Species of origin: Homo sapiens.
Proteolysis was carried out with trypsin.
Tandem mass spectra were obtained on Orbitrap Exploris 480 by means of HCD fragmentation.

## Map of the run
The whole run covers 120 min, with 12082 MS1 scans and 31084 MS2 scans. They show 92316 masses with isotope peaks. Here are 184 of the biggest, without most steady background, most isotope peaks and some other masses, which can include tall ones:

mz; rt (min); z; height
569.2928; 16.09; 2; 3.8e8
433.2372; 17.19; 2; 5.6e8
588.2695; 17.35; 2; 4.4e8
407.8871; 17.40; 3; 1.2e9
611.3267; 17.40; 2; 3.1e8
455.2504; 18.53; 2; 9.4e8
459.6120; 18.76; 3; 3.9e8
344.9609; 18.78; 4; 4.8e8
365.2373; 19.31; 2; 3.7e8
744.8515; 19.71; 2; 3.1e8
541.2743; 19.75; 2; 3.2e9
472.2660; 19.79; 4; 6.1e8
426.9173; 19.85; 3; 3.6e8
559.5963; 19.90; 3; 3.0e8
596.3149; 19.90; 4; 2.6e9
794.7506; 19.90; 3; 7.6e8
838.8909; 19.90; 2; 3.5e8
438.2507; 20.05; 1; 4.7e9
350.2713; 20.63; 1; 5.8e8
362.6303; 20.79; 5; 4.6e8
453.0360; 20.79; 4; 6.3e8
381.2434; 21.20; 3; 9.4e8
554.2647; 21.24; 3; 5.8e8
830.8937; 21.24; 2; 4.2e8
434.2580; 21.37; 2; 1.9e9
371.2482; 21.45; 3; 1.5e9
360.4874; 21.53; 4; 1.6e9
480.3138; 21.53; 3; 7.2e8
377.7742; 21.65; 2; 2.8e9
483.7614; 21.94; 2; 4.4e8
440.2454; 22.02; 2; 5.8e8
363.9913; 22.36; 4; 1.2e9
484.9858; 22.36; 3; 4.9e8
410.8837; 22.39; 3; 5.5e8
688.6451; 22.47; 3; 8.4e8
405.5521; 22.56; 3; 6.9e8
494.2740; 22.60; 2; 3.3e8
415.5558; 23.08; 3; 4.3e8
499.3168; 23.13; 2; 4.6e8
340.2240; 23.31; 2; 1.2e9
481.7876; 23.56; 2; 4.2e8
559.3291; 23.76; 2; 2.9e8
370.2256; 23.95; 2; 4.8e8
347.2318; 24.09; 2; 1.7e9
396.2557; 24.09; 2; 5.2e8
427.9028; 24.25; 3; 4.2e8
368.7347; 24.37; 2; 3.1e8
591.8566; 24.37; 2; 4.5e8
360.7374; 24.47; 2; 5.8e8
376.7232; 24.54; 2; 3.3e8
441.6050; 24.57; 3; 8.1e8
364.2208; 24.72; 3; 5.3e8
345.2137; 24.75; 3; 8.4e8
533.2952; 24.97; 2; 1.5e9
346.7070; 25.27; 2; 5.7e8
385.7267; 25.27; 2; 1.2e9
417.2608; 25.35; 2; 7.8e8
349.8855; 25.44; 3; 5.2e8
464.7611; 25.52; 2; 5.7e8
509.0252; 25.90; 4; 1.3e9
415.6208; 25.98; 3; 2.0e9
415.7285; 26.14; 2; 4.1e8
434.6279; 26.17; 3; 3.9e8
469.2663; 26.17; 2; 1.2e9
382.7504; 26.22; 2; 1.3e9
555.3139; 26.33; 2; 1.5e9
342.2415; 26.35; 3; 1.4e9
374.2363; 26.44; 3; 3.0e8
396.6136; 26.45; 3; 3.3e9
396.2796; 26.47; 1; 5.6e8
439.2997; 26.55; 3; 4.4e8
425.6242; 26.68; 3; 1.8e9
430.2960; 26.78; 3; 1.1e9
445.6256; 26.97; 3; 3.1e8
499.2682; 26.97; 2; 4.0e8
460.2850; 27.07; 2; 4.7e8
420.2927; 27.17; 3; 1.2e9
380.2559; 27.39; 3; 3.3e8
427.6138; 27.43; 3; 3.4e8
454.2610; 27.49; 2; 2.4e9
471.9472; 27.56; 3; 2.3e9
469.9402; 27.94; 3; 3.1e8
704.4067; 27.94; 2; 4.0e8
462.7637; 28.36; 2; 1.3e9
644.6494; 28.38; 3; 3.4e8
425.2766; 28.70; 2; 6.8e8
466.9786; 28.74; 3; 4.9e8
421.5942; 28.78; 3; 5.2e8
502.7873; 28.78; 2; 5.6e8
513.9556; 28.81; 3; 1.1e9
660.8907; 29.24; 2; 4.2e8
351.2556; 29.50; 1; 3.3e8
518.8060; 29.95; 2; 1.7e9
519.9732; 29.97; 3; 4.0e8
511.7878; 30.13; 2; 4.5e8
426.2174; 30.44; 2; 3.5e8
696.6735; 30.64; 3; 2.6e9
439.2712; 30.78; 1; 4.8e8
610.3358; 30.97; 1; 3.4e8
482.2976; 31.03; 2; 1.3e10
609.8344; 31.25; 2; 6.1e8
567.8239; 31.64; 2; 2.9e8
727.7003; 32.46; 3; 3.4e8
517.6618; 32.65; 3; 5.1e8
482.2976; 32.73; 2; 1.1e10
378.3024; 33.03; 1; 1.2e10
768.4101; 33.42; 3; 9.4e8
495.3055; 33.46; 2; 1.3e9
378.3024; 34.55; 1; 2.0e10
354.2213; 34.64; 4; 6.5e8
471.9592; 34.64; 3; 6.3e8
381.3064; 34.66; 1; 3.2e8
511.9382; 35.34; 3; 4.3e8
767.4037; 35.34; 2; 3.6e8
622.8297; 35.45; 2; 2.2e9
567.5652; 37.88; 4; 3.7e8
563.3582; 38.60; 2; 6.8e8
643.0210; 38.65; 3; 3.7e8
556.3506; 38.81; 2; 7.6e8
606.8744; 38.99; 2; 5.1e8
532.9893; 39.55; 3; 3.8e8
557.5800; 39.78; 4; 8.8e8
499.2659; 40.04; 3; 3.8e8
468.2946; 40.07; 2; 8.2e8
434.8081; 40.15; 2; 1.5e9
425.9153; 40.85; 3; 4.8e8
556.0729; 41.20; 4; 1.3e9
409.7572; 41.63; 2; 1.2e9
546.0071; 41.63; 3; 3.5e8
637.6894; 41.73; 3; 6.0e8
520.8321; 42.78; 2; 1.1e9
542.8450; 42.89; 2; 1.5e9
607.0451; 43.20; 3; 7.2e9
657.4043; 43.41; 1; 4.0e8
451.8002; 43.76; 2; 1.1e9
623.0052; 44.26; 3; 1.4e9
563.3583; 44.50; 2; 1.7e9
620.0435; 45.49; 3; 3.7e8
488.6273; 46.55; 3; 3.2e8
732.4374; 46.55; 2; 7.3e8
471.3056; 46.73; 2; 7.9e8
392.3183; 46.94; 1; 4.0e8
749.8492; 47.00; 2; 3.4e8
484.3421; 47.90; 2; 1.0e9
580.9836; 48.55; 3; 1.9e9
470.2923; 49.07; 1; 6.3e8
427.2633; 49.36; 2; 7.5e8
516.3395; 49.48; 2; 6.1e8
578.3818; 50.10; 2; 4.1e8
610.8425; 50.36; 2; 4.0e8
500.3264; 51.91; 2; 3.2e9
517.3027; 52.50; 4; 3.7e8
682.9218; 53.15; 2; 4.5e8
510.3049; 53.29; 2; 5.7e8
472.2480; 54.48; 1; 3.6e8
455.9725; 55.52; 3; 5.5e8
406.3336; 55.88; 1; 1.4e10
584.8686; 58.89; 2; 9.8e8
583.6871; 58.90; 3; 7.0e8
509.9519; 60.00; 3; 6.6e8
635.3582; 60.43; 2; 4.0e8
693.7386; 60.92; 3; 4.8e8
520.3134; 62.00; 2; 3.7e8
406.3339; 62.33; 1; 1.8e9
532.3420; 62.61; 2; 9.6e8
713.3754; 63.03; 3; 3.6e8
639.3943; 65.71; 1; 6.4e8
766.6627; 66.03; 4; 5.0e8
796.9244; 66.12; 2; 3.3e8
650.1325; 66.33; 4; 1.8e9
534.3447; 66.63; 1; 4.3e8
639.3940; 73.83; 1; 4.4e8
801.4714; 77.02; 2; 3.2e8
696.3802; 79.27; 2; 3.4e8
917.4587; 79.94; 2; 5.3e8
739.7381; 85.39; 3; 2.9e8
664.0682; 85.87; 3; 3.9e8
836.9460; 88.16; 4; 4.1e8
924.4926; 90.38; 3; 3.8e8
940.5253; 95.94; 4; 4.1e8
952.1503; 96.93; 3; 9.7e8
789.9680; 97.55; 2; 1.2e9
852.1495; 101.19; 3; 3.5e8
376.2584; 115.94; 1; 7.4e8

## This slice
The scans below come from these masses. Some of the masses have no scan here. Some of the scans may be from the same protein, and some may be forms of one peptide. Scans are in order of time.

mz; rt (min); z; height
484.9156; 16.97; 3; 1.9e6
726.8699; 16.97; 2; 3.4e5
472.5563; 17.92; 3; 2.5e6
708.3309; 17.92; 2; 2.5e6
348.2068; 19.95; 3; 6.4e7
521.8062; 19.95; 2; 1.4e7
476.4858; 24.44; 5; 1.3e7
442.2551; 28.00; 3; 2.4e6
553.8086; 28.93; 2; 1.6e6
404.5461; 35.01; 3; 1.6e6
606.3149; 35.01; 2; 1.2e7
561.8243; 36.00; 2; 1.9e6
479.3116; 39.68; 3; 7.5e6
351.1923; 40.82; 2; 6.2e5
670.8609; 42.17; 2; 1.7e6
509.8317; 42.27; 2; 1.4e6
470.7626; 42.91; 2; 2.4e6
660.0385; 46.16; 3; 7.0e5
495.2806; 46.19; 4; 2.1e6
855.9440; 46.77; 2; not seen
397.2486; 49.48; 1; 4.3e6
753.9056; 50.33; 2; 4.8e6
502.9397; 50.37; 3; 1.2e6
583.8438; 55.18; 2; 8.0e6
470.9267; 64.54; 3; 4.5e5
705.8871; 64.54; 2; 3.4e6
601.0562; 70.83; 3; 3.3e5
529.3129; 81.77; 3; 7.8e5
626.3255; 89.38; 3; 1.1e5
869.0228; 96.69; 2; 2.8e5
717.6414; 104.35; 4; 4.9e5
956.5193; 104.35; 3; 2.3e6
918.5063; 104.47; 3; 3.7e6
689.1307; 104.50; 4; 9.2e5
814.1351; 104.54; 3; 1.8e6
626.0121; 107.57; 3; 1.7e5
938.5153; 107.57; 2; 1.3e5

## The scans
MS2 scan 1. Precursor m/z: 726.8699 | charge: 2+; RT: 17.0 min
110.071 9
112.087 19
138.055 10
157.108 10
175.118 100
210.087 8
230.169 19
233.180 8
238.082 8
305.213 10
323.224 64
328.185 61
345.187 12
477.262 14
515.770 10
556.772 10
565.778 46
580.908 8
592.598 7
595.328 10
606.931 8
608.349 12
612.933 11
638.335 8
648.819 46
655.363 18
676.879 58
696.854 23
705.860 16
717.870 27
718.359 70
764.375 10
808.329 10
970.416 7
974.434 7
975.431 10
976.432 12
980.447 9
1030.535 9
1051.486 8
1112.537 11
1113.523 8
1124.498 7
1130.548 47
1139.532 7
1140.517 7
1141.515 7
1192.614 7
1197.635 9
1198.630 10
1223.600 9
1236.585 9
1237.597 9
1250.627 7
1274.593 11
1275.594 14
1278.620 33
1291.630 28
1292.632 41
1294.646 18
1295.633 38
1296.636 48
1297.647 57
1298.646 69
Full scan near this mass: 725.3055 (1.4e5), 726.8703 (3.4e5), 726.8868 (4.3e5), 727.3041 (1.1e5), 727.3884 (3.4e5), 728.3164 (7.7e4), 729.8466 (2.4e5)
ID: [TMTpro]-SENESEAARR [highly likely, 90%]
From: Vacuolar protein sorting-associated protein 4B (VPS4B, O75351)
Annotation: 112.087: imm R-NH3; 157.108: y1-H2O; 175.118: y1; 305.213: whole tag; 345.187: y6(2+); 717.870: p-H2O(2+); 718.359: p-NH3(2+); 764.375: b4; 980.447: b6; 1051.486: b7; 1250.627: a9; 1278.620: b9

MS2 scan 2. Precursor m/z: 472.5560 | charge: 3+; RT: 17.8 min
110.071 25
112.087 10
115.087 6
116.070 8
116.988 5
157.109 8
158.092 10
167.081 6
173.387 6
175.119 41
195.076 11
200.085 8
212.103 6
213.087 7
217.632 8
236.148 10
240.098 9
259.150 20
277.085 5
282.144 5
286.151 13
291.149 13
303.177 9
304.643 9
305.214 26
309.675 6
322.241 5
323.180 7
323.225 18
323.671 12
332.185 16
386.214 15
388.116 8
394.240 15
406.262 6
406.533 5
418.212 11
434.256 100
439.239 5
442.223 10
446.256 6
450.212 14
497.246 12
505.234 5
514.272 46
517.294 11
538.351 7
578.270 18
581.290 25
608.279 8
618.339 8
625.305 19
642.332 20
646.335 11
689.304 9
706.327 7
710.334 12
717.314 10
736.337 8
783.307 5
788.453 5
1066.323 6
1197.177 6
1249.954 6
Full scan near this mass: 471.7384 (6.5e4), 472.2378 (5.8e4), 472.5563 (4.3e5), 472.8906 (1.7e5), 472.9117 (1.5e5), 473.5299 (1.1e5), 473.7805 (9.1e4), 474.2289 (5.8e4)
ID: [TMTpro]-EM[Oxidation]EQQM[Oxidation]QR [almost certain, 99%]
From: Carnitine O-palmitoyltransferase 1, liver isoform (CPT1A, P50416)
Annotation: 112.087: imm R-NH3; 157.109: y1-H2O; 158.092: y1-NH3; 175.119: y1; 286.151: y2-NH3; 303.177: y2; 305.214: whole tag; 386.214: y3-CH4SO; 406.262: a1; 434.256: b1; 450.212: y3; 514.272: y4-CH4SO; 517.294: b2-CH4SO; 578.270: y4; 581.290: b2; 642.332: y5-CH4SO; 646.335: b3-CH4SO; 689.304: y5-NH3; 706.327: y5; 710.334: b3

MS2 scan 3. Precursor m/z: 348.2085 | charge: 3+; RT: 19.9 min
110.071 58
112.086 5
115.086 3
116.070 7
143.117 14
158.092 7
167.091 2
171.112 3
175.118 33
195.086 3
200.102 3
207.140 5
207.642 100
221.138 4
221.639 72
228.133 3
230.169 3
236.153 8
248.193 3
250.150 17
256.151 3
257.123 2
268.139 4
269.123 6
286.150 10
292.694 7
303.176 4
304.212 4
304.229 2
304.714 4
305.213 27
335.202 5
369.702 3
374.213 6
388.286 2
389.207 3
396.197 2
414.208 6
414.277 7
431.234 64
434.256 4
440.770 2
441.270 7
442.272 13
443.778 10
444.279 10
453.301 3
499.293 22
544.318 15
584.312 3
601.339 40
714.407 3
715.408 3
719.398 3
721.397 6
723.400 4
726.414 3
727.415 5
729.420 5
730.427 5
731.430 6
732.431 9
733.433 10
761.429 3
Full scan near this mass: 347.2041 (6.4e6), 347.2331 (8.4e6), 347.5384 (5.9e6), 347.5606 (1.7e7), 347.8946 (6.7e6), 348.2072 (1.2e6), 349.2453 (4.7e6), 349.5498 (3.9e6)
ID: [TMTpro]-HGLGAQR [almost certain, 99%]
From: Adipocyte enhancer-binding protein 1 (AEBP1, Q8IUX7)
Annotation: 110.071: imm H; 112.086: imm R-NH3; 143.117: internal GL-CO; 158.092: y1-NH3; 171.112: internal GL; 175.118: y1; 200.102: internal AQ; 221.639: b1(2+); 228.133: internal GLG; 250.150: b2(2+); 257.123: internal GAQ; 286.150: y2-NH3; 303.176: y2; 305.213: whole tag; 335.202: b4(2+); 374.213: y3; 414.208: y4-NH3; 414.277: a1; 431.234: y4; 442.272: b1; 499.293: b2; 544.318: y5; 584.312: y6-NH3; 601.339: y6

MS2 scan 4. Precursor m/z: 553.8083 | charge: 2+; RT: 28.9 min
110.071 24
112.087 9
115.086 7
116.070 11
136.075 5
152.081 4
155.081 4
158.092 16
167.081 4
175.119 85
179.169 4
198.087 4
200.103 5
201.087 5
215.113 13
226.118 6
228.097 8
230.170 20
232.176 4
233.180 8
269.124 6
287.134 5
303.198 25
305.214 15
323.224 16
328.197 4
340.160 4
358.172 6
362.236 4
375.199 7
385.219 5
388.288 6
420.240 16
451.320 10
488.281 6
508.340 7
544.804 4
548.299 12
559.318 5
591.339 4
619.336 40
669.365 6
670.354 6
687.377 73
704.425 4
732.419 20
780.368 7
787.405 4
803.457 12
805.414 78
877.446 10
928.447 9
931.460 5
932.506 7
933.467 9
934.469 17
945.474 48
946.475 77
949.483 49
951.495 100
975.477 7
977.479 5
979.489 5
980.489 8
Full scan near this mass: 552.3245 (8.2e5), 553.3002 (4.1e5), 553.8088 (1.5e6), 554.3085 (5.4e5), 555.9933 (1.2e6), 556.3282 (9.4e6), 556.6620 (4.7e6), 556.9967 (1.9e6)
ID: [TMTpro]-DQALAER [almost certain, 99%]
From: Methylmalonyl-CoA mutase, mitochondrial (MMUT, P22033)
Annotation: 112.087: imm R-NH3; 158.092: y1-NH3; 175.119: y1; 287.134: y2-NH3; 305.214: whole tag; 358.172: y3-NH3; 375.199: y3; 420.240: b1; 488.281: y4; 544.804: p-H2O(2+); 548.299: b2; 559.318: y5; 591.339: a3; 619.336: b3; 669.365: y6-H2O; 670.354: y6-NH3; 687.377: y6; 704.425: a4; 732.419: b4; 803.457: b5; 932.506: b6

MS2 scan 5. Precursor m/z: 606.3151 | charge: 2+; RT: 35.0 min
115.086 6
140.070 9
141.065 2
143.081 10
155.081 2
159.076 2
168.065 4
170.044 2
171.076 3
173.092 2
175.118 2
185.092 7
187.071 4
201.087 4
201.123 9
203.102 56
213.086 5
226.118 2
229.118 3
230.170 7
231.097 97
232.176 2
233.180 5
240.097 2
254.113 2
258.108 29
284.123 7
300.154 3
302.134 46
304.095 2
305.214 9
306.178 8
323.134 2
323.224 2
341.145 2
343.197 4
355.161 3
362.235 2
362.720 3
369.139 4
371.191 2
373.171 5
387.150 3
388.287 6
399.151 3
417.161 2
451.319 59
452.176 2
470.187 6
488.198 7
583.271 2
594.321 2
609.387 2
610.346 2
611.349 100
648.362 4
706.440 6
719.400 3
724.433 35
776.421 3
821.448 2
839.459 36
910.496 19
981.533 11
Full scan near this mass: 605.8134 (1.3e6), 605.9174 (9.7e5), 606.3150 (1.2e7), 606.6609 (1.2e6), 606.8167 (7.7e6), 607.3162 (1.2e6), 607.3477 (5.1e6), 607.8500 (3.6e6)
ID: TEAADLC[Carbamidomethyl]K[TMTpro] [almost certain, 99%]
From: CD44 antigen (CD44, P16070)
Annotation: 115.086: internal AA-CO; 143.081: internal AA; 159.076: internal AD-CO; 173.092: internal EA-CO; 187.071: internal AD; 201.087: internal EA; 201.123: internal DL-CO; 203.102: a2; 213.086: b2-H2O; 229.118: internal DL; 231.097: b2; 258.108: internal AAD; 284.123: b3-H2O; 300.154: internal ADL; 302.134: b3; 305.214: whole tag; 355.161: b4-H2O; 371.191: internal AADL; 373.171: b4; 387.150: internal EAAD; 451.319: y1; 470.187: b5-H2O; 488.198: b5; 583.271: b6-H2O; 594.321: y2-NH3; 611.349: y2; 724.433: y3; 821.448: y4-H2O; 839.459: y4; 910.496: y5; 981.533: y6

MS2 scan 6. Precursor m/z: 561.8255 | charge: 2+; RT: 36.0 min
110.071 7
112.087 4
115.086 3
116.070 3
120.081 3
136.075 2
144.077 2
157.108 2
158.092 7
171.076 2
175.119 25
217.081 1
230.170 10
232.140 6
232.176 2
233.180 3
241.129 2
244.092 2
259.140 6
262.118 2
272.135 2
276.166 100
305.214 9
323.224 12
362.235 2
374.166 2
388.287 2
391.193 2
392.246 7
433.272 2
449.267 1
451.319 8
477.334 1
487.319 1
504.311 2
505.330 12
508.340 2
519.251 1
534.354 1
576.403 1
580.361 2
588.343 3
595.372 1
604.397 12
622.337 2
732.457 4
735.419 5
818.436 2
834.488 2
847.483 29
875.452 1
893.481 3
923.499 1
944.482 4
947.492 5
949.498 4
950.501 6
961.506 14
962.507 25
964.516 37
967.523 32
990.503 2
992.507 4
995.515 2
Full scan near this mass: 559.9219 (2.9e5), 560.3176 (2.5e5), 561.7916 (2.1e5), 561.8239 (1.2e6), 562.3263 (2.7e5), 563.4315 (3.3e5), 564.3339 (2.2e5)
ID: [TMTpro]-SLVQDTR [almost certain, 99%]
From: Adipocyte enhancer-binding protein 1 (AEBP1, Q8IUX7)
Annotation: 112.087: imm R-NH3; 157.108: y1-H2O; 158.092: y1-NH3; 175.119: y1; 217.081: internal DT; 244.092: internal QD; 259.140: y2-NH3; 276.166: y2; 305.214: whole tag; 374.166: y3-NH3; 391.193: y3; 392.246: b1; 477.334: a2; 487.319: b2-H2O; 505.330: b2; 519.251: y4; 576.403: a3; 604.397: b3; 732.457: b4; 847.483: b5

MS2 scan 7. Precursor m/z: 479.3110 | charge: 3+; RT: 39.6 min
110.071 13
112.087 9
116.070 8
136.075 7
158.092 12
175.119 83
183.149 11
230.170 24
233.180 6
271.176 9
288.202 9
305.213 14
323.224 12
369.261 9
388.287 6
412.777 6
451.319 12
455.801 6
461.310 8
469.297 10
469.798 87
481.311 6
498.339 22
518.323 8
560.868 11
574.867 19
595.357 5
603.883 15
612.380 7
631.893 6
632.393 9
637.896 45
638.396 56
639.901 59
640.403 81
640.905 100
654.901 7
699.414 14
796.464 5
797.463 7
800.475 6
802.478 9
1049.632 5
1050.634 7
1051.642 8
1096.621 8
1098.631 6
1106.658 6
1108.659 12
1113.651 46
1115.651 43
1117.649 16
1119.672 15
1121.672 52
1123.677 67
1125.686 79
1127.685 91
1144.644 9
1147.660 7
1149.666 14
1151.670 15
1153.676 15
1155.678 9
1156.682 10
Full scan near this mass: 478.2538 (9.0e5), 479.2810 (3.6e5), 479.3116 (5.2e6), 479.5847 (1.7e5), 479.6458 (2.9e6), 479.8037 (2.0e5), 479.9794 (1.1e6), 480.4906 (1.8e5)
ID: [TMTpro]-K[TMTpro]SNPIIR [almost certain, 99%]
From: NADH-cytochrome b5 reductase 3 (CYB5R3, P00387)
Annotation: 112.087: imm R-NH3; 158.092: y1-NH3; 175.119: y1; 271.176: y2-NH3; 288.202: y2; 305.213: whole tag; 369.261: b1(2+); 412.777: b2(2+); 469.798: b3(2+); 481.311: y4-NH3; 498.339: y4; 518.323: b4(2+); 574.867: b5(2+); 595.357: y5-NH3; 612.380: y5; 699.414: y6

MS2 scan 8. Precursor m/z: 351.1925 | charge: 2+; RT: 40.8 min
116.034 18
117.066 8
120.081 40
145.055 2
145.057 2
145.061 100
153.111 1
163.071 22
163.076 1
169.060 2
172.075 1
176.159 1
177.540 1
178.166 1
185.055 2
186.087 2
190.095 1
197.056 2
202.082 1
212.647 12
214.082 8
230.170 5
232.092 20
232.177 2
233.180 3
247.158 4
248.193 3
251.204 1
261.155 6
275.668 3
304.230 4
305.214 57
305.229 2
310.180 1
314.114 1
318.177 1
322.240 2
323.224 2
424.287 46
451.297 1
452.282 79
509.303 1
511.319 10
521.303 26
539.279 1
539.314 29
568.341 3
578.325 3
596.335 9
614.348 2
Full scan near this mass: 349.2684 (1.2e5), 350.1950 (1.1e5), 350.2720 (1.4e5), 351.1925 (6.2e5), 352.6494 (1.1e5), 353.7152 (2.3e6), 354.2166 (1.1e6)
ID: no reliable match

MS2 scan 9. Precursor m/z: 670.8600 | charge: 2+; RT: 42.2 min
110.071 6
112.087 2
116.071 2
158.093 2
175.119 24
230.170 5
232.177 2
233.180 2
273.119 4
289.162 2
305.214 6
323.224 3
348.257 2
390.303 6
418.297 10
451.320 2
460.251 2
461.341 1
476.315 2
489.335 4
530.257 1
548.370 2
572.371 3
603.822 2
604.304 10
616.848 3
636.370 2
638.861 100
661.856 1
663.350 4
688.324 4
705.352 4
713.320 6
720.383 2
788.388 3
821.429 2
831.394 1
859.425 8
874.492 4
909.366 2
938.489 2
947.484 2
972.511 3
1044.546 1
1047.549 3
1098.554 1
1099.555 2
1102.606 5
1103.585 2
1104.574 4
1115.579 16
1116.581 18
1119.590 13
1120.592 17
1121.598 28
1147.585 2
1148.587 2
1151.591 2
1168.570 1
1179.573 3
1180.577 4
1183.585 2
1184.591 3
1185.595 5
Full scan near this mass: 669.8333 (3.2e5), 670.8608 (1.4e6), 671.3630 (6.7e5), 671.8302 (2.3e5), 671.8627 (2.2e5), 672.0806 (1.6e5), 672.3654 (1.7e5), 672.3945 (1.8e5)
ID: [TMTpro]-LAM[Oxidation]TGSGIDR [almost certain, 99%]
From: Carnitine O-palmitoyltransferase 1, liver isoform (CPT1A, P50416)
Annotation: 112.087: imm R-NH3; 158.093: y1-NH3; 175.119: y1; 273.119: y2-NH3; 305.214: whole tag; 390.303: a1; 418.297: b1; 460.251: y4; 461.341: a2; 489.335: b2; 530.257: y5-NH3; 572.371: b3-CH4SO; 604.304: y6; 636.370: b3; 638.861: p-CH4SO(2+); 661.856: p-H2O(2+); 688.324: y7-NH3; 705.352: y7; 788.388: y8-CH4SO; 859.425: y9-CH4SO; 874.492: b7-CH4SO; 938.489: b7; 1102.606: b9-CH4SO; 1148.587: b9-H2O

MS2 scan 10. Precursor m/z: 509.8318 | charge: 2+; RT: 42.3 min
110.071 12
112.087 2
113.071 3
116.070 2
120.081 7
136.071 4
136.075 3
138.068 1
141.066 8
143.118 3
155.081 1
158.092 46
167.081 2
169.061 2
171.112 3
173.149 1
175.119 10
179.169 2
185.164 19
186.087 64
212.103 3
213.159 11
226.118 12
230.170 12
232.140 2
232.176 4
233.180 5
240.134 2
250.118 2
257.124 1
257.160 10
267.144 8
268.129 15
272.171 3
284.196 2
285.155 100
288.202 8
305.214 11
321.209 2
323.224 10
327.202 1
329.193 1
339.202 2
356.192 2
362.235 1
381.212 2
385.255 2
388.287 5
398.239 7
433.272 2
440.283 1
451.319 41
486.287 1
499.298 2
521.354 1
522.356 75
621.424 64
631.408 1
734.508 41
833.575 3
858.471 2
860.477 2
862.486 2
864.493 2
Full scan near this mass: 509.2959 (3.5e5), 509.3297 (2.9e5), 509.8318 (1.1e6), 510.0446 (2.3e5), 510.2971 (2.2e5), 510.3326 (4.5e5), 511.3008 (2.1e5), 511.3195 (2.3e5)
ID: NAVIVAK[TMTpro] [almost certain, 98%]
From: Phosphoribosyl pyrophosphate synthase-associated protein 2 (PRPSAP2, O60256) (or a close relative)
Annotation: 143.118: internal AV-CO; 158.092: a2; 169.061: b2-NH3; 171.112: internal AV; 185.164: internal VI-CO; 186.087: b2; 213.159: internal VI; 257.160: a3; 267.144: b3-H2O; 268.129: b3-NH3; 284.196: internal AVI; 285.155: b3; 305.214: whole tag; 381.212: b4-NH3; 398.239: b4; 451.319: y1; 522.356: y2; 621.424: y3; 734.508: y4; 833.575: y5

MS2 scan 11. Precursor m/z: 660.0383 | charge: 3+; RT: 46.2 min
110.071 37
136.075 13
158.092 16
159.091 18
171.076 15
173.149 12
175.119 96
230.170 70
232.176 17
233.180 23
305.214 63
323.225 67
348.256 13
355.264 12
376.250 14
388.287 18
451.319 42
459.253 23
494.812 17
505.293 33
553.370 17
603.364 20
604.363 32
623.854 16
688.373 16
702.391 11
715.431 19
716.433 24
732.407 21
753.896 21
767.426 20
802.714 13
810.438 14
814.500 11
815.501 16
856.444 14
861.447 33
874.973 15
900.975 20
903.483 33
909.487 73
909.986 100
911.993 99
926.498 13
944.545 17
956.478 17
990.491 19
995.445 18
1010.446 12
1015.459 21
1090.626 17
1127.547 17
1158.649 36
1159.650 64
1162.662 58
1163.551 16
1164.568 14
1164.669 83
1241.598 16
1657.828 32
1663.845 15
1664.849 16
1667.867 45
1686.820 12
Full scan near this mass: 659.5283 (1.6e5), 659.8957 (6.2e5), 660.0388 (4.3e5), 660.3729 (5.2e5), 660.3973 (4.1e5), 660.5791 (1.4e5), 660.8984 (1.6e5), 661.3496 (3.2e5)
ID: [TMTpro]-K[TMTpro]NHEEEMLALR [almost certain, 99%]
From: Keratin, type I cytoskeletal 16 (KRT16, P08779) (or a close relative), a common contaminant
Annotation: 110.071: imm H; 158.092: y1-NH3; 175.119: y1; 305.214: whole tag; 494.812: b3(2+); 603.364: y5; 623.854: b5(2+); 688.373: b6(2+); 732.407: y6; 753.896: b7(2+); 810.438: b8(2+); 861.447: y7; 990.491: y8; 1127.547: y9; 1241.598: y10

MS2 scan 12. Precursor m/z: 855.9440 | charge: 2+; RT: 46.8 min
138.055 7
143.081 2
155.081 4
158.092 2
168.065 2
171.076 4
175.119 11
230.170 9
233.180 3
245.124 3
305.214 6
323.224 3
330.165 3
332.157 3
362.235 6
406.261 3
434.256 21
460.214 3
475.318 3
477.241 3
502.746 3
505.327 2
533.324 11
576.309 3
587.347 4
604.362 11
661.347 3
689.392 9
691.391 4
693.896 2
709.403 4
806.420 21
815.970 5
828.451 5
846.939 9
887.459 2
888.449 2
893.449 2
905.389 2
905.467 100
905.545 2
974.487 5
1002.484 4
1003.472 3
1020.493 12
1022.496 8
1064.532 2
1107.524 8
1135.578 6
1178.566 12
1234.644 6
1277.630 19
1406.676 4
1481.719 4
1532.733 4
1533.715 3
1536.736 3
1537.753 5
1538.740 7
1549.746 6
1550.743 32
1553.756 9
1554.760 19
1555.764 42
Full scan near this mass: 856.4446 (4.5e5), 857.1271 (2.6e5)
ID: [TMTpro]-EVASN[Deamidated]SELVQSSR [almost certain, 99%]
From: Keratin, type I cytoskeletal 16 (KRT16, P08779) (or a close relative), a common contaminant
Annotation: 158.092: y1-NH3; 175.119: y1; 245.124: y2-NH3; 305.214: whole tag; 330.165: internal SEL; 332.157: y3-NH3; 406.261: a1; 434.256: b1; 460.214: y4-NH3; 477.241: y4; 505.327: a2; 533.324: b2; 576.309: y5; 604.362: b3; 689.392: y6; 691.391: b4; 806.420: b5; 846.939: p-H2O(2+); 887.459: y8-H2O; 888.449: y8-NH3; 893.449: b6; 905.467: y8; 1002.484: y9-H2O; 1003.472: y9-NH3; 1020.493: y9; 1022.496: b7; 1107.524: y10; 1135.578: b8; 1178.566: y11; 1234.644: b9; 1277.630: y12

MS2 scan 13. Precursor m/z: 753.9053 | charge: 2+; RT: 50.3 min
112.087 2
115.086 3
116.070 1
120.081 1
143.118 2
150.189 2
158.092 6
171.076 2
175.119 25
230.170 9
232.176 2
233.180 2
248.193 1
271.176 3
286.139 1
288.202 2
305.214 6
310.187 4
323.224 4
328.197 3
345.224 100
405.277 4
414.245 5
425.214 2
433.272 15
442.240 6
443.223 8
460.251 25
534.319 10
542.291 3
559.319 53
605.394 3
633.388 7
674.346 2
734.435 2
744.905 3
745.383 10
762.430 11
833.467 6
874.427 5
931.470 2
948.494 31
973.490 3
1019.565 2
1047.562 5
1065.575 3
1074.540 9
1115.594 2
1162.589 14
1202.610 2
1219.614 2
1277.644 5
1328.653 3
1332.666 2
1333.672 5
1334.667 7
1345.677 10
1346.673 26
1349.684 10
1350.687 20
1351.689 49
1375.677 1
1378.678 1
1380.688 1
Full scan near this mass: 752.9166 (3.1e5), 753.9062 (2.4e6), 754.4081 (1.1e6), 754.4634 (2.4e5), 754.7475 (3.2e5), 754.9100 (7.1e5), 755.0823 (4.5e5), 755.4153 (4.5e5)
ID: [TMTpro]-QTVEADVN[Deamidated]GLR [almost certain, 99%]
From: Keratin, type I cytoskeletal 16 (KRT16, P08779) (or a close relative), a common contaminant
Annotation: 112.087: imm R-NH3; 158.092: y1-NH3; 175.119: y1; 271.176: y2-NH3; 286.139: internal ADV; 288.202: y2; 305.214: whole tag; 328.197: y3-NH3; 345.224: y3; 405.277: a1; 433.272: b1; 442.240: y4-H2O; 443.223: y4-NH3; 460.251: y4; 534.319: b2; 542.291: y5-NH3; 559.319: y5; 605.394: a3; 633.388: b3; 674.346: y6; 734.435: a4; 744.905: p-H2O(2+); 745.383: y7; 762.430: b4; 833.467: b5; 874.427: y8; 931.470: b6-NH3; 948.494: b6; 973.490: y9; 1019.565: a7; 1047.562: b7; 1074.540: y10; 1162.589: b8; 1219.614: b9

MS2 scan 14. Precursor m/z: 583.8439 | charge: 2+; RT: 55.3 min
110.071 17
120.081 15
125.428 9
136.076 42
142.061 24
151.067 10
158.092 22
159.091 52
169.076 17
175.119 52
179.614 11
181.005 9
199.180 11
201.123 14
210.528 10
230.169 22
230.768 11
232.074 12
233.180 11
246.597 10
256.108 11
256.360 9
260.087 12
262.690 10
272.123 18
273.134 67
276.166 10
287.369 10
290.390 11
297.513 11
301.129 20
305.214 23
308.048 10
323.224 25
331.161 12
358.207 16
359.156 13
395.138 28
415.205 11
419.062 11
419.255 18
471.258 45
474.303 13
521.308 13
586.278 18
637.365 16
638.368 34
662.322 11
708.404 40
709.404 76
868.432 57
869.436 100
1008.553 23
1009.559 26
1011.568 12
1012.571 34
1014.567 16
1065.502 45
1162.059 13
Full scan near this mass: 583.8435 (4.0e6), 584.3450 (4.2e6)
ID: no confident match

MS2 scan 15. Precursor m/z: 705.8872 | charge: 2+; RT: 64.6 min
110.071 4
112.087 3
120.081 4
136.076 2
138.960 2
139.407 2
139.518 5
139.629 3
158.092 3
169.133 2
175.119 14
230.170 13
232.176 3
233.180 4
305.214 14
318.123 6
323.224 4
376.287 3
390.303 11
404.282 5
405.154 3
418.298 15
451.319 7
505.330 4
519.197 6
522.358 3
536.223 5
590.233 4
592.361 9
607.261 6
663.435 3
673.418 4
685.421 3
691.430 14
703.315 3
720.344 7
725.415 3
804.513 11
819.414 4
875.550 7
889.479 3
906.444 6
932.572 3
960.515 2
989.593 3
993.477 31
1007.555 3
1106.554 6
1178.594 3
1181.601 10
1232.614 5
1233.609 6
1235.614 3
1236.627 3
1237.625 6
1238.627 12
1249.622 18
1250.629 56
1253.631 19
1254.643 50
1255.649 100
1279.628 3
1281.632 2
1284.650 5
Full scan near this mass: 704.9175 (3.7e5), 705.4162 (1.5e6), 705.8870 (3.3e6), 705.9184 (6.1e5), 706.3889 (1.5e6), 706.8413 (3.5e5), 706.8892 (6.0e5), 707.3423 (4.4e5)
ID: [TMTpro]-ISSVLAGGSC[Carbamidomethyl]R [almost certain, 99%]
From: Keratin, type I cytoskeletal 16 (KRT16, P08779) (or a close relative), a common contaminant
Annotation: 112.087: imm R-NH3; 158.092: y1-NH3; 175.119: y1; 305.214: whole tag; 318.123: y2-NH3; 390.303: a1; 405.154: y3-NH3; 418.298: b1; 505.330: b2; 519.197: y5-NH3; 536.223: y5; 590.233: y6-NH3; 592.361: b3; 607.261: y6; 663.435: a4; 673.418: b4-H2O; 691.430: b4; 703.315: y7-NH3; 720.344: y7; 804.513: b5; 819.414: y8; 875.550: b6; 906.444: y9; 932.572: b7; 989.593: b8; 993.477: y10

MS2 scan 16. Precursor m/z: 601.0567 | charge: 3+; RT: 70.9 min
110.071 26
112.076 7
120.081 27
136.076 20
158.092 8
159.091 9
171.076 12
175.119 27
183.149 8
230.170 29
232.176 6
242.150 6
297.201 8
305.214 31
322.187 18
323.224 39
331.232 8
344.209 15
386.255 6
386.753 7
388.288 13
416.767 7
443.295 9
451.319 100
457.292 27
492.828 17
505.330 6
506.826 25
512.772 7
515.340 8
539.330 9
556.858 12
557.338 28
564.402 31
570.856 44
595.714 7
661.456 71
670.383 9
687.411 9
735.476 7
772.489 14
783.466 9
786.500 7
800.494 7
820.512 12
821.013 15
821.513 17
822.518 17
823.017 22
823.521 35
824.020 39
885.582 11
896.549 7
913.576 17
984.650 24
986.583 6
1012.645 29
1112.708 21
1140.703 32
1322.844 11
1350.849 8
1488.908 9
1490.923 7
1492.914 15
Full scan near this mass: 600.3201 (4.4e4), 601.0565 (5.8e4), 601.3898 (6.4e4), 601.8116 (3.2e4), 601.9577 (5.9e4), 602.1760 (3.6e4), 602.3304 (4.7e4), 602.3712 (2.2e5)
ID: [TMTpro]-RPEILVQPLK[TMTpro] [almost certain, 99%]
From: MAGUK p55 subfamily member 7 (MPP7, Q5T2T1)
Annotation: 305.214: whole tag; 331.232: y3(2+); 344.209: b3(2+); 451.319: y1; 457.292: b5(2+); 492.828: y6-NH3(2+); 506.826: b6(2+); 564.402: y2; 570.856: b7(2+); 661.456: y3; 670.383: b3-NH3; 687.411: b3; 772.489: y4-NH3; 783.466: b4-NH3; 800.494: b4; 885.582: a5; 896.549: b5-NH3; 913.576: b5; 984.650: a6; 1012.645: b6; 1112.708: a7; 1140.703: b7; 1322.844: y9-H2O; 1350.849: b9

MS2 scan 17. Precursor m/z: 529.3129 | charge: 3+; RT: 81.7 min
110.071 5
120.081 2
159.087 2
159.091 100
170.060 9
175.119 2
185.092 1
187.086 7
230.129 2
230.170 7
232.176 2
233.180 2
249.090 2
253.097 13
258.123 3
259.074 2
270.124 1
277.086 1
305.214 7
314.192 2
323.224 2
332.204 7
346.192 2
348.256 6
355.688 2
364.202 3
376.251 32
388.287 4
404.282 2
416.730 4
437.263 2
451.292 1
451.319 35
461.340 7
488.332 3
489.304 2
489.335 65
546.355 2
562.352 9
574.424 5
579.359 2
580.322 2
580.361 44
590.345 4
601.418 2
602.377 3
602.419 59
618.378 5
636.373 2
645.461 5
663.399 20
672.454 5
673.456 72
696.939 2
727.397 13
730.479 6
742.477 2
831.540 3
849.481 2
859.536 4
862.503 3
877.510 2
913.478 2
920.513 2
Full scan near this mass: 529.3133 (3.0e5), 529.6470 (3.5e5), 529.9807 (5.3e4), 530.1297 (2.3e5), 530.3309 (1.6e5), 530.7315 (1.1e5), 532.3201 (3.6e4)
ID: [TMTpro]-AIIAWM[Oxidation]EK[TMTpro] [almost certain, 99%]
From: Adipocyte enhancer-binding protein 1 (AEBP1, Q8IUX7)
Annotation: 159.091: imm W; 230.129: internal AW-CO; 249.090: internal M[Oxidation]E-CO; 258.123: internal AW; 259.074: internal M[Oxidation]E-H2O; 277.086: internal M[Oxidation]E; 305.214: whole tag; 332.204: y3-CH4SO(2+); 348.256: a1; 355.688: y3-NH3(2+); 364.202: y3(2+); 376.251: b1; 451.319: y1; 461.340: a2; 489.335: b2; 562.352: y2-H2O; 574.424: a3; 580.361: y2; 602.419: b3; 645.461: a4; 663.399: y3-CH4SO; 673.456: b4; 727.397: y3; 831.540: a5; 849.481: y4-CH4SO; 859.536: b5; 913.478: y4; 920.513: y5-CH4SO

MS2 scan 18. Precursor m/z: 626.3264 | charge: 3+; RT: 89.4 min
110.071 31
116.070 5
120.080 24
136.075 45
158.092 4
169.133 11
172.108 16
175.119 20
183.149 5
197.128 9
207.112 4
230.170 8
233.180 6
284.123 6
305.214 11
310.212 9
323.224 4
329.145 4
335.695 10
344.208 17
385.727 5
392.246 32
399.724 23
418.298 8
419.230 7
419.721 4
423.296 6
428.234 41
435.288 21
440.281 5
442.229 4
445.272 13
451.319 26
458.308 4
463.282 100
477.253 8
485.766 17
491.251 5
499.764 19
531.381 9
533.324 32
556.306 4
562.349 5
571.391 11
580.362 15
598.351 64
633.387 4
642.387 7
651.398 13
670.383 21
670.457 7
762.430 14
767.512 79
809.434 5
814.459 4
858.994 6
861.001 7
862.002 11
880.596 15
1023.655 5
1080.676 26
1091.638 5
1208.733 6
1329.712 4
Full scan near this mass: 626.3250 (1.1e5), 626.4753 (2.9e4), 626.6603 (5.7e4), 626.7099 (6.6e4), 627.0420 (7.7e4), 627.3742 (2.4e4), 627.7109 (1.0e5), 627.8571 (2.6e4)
ID: unknown

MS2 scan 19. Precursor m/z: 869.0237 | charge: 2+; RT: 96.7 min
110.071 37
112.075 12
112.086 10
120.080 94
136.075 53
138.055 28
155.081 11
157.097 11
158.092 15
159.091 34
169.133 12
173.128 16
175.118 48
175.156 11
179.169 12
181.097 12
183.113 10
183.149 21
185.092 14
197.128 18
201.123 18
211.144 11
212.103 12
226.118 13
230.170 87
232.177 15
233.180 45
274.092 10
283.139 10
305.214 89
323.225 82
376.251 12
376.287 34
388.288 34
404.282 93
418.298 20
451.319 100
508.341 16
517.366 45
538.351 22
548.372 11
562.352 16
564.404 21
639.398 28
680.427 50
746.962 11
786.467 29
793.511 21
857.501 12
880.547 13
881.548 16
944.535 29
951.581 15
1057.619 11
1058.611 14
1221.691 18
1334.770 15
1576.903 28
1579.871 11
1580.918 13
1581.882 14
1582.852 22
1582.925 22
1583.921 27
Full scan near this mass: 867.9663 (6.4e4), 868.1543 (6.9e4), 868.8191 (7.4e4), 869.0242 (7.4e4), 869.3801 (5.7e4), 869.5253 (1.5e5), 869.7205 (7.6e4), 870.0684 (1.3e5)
ID: [TMTpro]-VLYLSAFTSK[TMTpro] [almost certain, 99%]
From: Thy-1 membrane glycoprotein (THY1, P04216)
Annotation: 120.080: imm F; 136.075: imm Y; 305.214: whole tag; 376.287: a1; 404.282: b1; 451.319: y1; 517.366: b2; 538.351: y2; 639.398: y3; 680.427: b3; 786.467: y4; 793.511: b4; 857.501: y5; 880.547: b5; 944.535: y6; 951.581: b6; 1057.619: y7

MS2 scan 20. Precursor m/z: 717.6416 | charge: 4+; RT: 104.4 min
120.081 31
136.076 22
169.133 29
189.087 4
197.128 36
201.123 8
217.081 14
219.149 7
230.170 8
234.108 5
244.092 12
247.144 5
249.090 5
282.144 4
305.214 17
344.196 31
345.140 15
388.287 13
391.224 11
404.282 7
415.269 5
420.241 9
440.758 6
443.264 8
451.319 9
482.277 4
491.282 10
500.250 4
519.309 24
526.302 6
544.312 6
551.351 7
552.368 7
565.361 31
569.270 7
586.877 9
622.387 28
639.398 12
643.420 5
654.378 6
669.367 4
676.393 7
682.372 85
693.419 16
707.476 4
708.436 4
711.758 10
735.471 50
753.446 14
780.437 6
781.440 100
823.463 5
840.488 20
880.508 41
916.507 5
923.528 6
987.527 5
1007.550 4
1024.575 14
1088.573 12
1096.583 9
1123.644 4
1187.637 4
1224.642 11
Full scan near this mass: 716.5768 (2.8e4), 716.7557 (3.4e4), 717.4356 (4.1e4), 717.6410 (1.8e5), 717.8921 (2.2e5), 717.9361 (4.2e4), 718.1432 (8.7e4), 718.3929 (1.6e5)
ID: [TMTpro]-DVYVVTDQIPVFVTM[Oxidation]FQK[TMTpro]N [almost certain, 99%]
From: Transmembrane glycoprotein NMB (GPNMB, Q14956)
Annotation: 120.081: imm F; 136.076: imm Y; 169.133: internal PV-CO; 189.087: internal TD-CO; 197.128: internal PV; 201.123: internal VT; 217.081: internal TD; 219.149: internal VF-CO; 244.092: internal DQ; 247.144: internal VF; 249.090: internal TM[Oxidation]; 305.214: whole tag; 344.196: internal PVF; 345.140: internal TDQ; 420.241: b1; 443.264: internal PVFV; 519.309: b2; 544.312: internal PVFVT; 565.361: y2; 654.378: a3; 676.393: y3-NH3; 682.372: b3; 693.419: y3; 708.436: internal FQK[TMTpro]; 753.446: a4; 781.440: b4; 823.463: y4-NH3; 840.488: y4; 880.508: b5; 923.528: y5-CH4SO; 987.527: y5; 1024.575: y6-CH4SO; 1088.573: y6; 1096.583: b7; 1123.644: y7-CH4SO; 1187.637: y7; 1224.642: b8

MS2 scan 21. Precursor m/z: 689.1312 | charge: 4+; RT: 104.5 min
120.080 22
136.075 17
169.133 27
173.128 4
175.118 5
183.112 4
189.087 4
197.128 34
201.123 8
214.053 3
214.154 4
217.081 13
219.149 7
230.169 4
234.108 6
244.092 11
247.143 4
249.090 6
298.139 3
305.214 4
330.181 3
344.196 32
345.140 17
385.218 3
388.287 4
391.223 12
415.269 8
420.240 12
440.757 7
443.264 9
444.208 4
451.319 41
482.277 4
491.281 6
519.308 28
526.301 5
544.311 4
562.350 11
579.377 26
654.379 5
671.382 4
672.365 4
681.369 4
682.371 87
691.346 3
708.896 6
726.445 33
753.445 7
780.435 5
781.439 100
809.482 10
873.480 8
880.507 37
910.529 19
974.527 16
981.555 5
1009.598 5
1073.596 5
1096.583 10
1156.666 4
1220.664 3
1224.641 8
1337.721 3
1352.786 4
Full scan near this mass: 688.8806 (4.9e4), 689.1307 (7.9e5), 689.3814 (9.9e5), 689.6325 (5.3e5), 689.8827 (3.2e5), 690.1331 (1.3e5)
Against scan 20, the neutral mass is about 114.04 Da lighter. Shared peaks include scan 20's b1, b2, b3, b4, b5, b7 and b8. Shifted by that mass: scan 20's y2 to 451.319 (y1 here), y3 to 579.377 (y2 here), y4 to 726.445 (y3 here), y5 to 873.480 (y4 here), y6 to 974.527 (y5 here).
ID: [TMTpro]-DVYVVTDQIPVFVTM[Oxidation]FQK[TMTpro] [almost certain, 99%]
From: Transmembrane glycoprotein NMB (GPNMB, Q14956)
Annotation: 120.080: imm F; 136.075: imm Y; 169.133: internal PV-CO; 173.128: internal VT-CO; 183.112: internal VT-H2O; 189.087: internal TD-CO; 197.128: internal PV; 201.123: internal VT; 217.081: internal TD; 219.149: internal VF-CO; 244.092: internal DQ; 247.143: internal VF; 249.090: internal TM[Oxidation]; 305.214: whole tag; 344.196: internal PVF; 345.140: internal TDQ; 420.240: b1; 443.264: internal PVFV; 444.208: internal VTDQ; 451.319: y1; 519.308: b2; 544.311: internal PVFVT; 562.350: y2-NH3; 579.377: y2; 654.379: a3; 682.371: b3; 691.346: internal PVFVTM[Oxidation]; 708.896: y9(2+); 726.445: y3; 753.445: a4; 781.439: b4; 809.482: y4-CH4SO; 873.480: y4; 880.507: b5; 910.529: y5-CH4SO; 974.527: y5; 981.555: b6; 1009.598: y6-CH4SO; 1073.596: y6; 1096.583: b7; 1156.666: y7-CH4SO; 1220.664: y7; 1224.641: b8; 1337.721: b9; 1352.786: y9-CH4SO

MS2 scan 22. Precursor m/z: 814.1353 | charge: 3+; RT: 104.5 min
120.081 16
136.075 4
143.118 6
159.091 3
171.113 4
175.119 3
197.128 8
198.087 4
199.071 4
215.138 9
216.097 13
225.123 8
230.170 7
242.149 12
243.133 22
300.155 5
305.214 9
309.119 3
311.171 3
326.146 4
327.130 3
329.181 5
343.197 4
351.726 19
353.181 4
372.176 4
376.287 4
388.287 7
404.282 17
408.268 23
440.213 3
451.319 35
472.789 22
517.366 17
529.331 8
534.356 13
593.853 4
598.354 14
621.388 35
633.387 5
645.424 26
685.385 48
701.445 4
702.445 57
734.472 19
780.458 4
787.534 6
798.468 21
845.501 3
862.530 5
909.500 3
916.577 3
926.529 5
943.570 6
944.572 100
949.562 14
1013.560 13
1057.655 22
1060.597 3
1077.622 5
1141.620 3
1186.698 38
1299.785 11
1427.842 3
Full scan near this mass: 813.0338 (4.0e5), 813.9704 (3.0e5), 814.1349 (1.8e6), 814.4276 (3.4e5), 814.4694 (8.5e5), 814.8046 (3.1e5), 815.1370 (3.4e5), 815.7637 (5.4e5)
ID: [TMTpro]-VLQGLEIELQSQLSM[Oxidation]K[TMTpro] [almost certain, 99%]
From: Keratin, type I cytoskeletal 16 (KRT16, P08779) (or a close relative), a common contaminant
Annotation: 143.118: internal GL-CO; 171.113: internal GL; 198.087: internal QS-H2O; 215.138: internal LE-CO; 216.097: internal QS; 225.123: internal LE-H2O; 242.149: internal LQ; 243.133: internal LE; 300.155: internal GLE; 305.214: whole tag; 311.171: internal LQS-H2O; 329.181: internal LQS; 343.197: y3(2+); 372.176: internal EIE; 376.287: a1; 404.282: b1; 451.319: y1; 517.366: b2; 534.356: y2-CH4SO; 598.354: y2; 621.388: y3-CH4SO; 645.424: b3; 685.385: y3; 702.445: b4; 734.472: y4-CH4SO; 780.458: y4-H2O; 798.468: y4; 862.530: y5-CH4SO; 909.500: y5-NH3; 916.577: a6; 926.529: y5; 944.572: b6; 949.562: y6-CH4SO; 1013.560: y6; 1057.655: b7; 1077.622: y7-CH4SO; 1141.620: y7; 1186.698: b8; 1299.785: b9; 1427.842: b10

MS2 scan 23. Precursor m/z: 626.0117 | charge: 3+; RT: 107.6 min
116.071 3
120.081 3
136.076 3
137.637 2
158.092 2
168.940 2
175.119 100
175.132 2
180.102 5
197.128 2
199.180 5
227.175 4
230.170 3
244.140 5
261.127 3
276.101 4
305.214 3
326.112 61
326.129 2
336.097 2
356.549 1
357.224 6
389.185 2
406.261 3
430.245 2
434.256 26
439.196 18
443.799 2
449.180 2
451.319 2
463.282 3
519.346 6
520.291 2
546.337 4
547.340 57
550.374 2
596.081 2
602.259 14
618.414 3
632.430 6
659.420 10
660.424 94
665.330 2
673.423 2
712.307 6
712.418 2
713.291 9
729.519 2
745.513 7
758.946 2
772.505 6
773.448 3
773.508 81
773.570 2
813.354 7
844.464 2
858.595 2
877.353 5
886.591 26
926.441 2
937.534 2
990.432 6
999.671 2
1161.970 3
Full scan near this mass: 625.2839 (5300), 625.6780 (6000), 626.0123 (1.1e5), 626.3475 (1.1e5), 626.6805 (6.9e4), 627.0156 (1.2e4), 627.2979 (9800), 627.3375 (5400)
ID: [TMTpro]-ELLLLLM[Oxidation]QYLC[Trioxidation]R [highly likely, 90%]
From: Adipocyte enhancer-binding protein 1 (AEBP1, Q8IUX7)
Annotation: 136.076: imm Y; 158.092: y1-NH3; 175.119: y1; 199.180: internal LL-CO; 227.175: internal LL; 261.127: internal LM[Oxidation]; 276.101: internal M[Oxidation]Q; 305.214: whole tag; 326.112: y2; 389.185: internal LM[Oxidation]Q; 406.261: a1; 434.256: b1; 439.196: y3; 519.346: a2; 547.340: b2; 602.259: y4; 632.430: a3; 660.424: b3; 713.291: y5-NH3; 745.513: a4; 773.508: b4; 813.354: y6-CH4SO; 858.595: a5; 877.353: y6; 886.591: b5; 926.441: y7-CH4SO; 990.432: y7; 999.671: b6

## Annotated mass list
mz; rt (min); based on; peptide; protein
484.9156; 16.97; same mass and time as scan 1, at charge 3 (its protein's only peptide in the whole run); [TMTpro]-SENESEAARR; VPS4B (rests on one peptide)
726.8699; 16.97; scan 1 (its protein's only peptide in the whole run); [TMTpro]-SENESEAARR; VPS4B (rests on one peptide)
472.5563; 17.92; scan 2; [TMTpro]-EM[Oxidation]EQQM[Oxidation]QR; CPT1A
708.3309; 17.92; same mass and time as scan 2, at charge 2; [TMTpro]-EM[Oxidation]EQQM[Oxidation]QR; CPT1A
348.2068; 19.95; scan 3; [TMTpro]-HGLGAQR; AEBP1
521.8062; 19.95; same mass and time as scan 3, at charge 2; [TMTpro]-HGLGAQR; AEBP1
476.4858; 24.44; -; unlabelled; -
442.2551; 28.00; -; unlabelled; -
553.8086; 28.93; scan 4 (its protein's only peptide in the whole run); [TMTpro]-DQALAER; MMUT (rests on one peptide)
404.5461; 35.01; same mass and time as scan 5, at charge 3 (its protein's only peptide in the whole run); TEAADLC[Carbamidomethyl]K[TMTpro]; CD44 (rests on one peptide)
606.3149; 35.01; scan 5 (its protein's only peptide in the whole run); TEAADLC[Carbamidomethyl]K[TMTpro]; CD44 (rests on one peptide)
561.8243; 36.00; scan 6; [TMTpro]-SLVQDTR; AEBP1
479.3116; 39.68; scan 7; [TMTpro]-K[TMTpro]SNPIIR; CYB5R3
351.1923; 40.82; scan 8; unlabelled; -
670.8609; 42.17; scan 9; [TMTpro]-LAM[Oxidation]TGSGIDR; CPT1A
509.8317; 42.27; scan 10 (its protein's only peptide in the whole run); NAVIVAK[TMTpro]; PRPSAP2 (or a close relative) (rests on one peptide)
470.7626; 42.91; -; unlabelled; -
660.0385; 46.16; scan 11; [TMTpro]-K[TMTpro]NHEEEMLALR; KRT16 (or a close relative), a contaminant
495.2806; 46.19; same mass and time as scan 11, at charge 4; [TMTpro]-K[TMTpro]NHEEEMLALR; KRT16 (or a close relative), a contaminant
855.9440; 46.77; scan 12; [TMTpro]-EVASN[Deamidated]SELVQSSR; KRT16 (or a close relative), a contaminant
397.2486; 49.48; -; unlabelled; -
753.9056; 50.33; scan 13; [TMTpro]-QTVEADVN[Deamidated]GLR; KRT16 (or a close relative), a contaminant
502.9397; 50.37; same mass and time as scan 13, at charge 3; [TMTpro]-QTVEADVN[Deamidated]GLR; KRT16 (or a close relative), a contaminant
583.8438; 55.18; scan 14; unlabelled; -
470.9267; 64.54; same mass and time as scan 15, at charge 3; [TMTpro]-ISSVLAGGSC[Carbamidomethyl]R; KRT16 (or a close relative), a contaminant
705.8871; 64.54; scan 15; [TMTpro]-ISSVLAGGSC[Carbamidomethyl]R; KRT16 (or a close relative), a contaminant
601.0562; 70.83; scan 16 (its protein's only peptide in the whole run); [TMTpro]-RPEILVQPLK[TMTpro]; MPP7 (rests on one peptide)
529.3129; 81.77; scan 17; [TMTpro]-AIIAWM[Oxidation]EK[TMTpro]; AEBP1
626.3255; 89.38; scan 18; unlabelled; -
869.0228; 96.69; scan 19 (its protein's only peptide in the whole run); [TMTpro]-VLYLSAFTSK[TMTpro]; THY1 (rests on one peptide)
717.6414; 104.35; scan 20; [TMTpro]-DVYVVTDQIPVFVTM[Oxidation]FQK[TMTpro]N; GPNMB
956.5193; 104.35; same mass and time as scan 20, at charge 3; [TMTpro]-DVYVVTDQIPVFVTM[Oxidation]FQK[TMTpro]N; GPNMB
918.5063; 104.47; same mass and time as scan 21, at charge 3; [TMTpro]-DVYVVTDQIPVFVTM[Oxidation]FQK[TMTpro]; GPNMB
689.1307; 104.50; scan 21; [TMTpro]-DVYVVTDQIPVFVTM[Oxidation]FQK[TMTpro]; GPNMB
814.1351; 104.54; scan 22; [TMTpro]-VLQGLEIELQSQLSM[Oxidation]K[TMTpro]; KRT16 (or a close relative), a contaminant
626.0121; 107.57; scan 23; [TMTpro]-ELLLLLM[Oxidation]QYLC[Trioxidation]R; AEBP1
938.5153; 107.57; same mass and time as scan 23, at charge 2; [TMTpro]-ELLLLLM[Oxidation]QYLC[Trioxidation]R; AEBP1

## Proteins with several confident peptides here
- Scans 2 and 9: 2 peptides of Carnitine O-palmitoyltransferase 1, liver isoform (CPT1A, P50416). These scans cover residues 358-365 and 646-655 of its 773 residues.
- Scans 3, 6, 17 and 23: 4 peptides of Adipocyte enhancer-binding protein 1 (AEBP1, Q8IUX7). These scans cover residues 408-414, 633-644, 655-661 and 746-753 of its 1158 residues.
- Scans 11, 12, 13, 15 and 22: 5 peptides of Keratin, type I cytoskeletal 16 (KRT16, P08779), a common contaminant. These scans cover residues 31-41, 214-224, 253-263, 318-330 and 339-354 of its 473 residues. 1 of the peptides could also come from a close relative.
- Scans 20 and 21: 2 peptides of Transmembrane glycoprotein NMB (GPNMB, Q14956). These scans cover residues 228-246 of its 572 residues.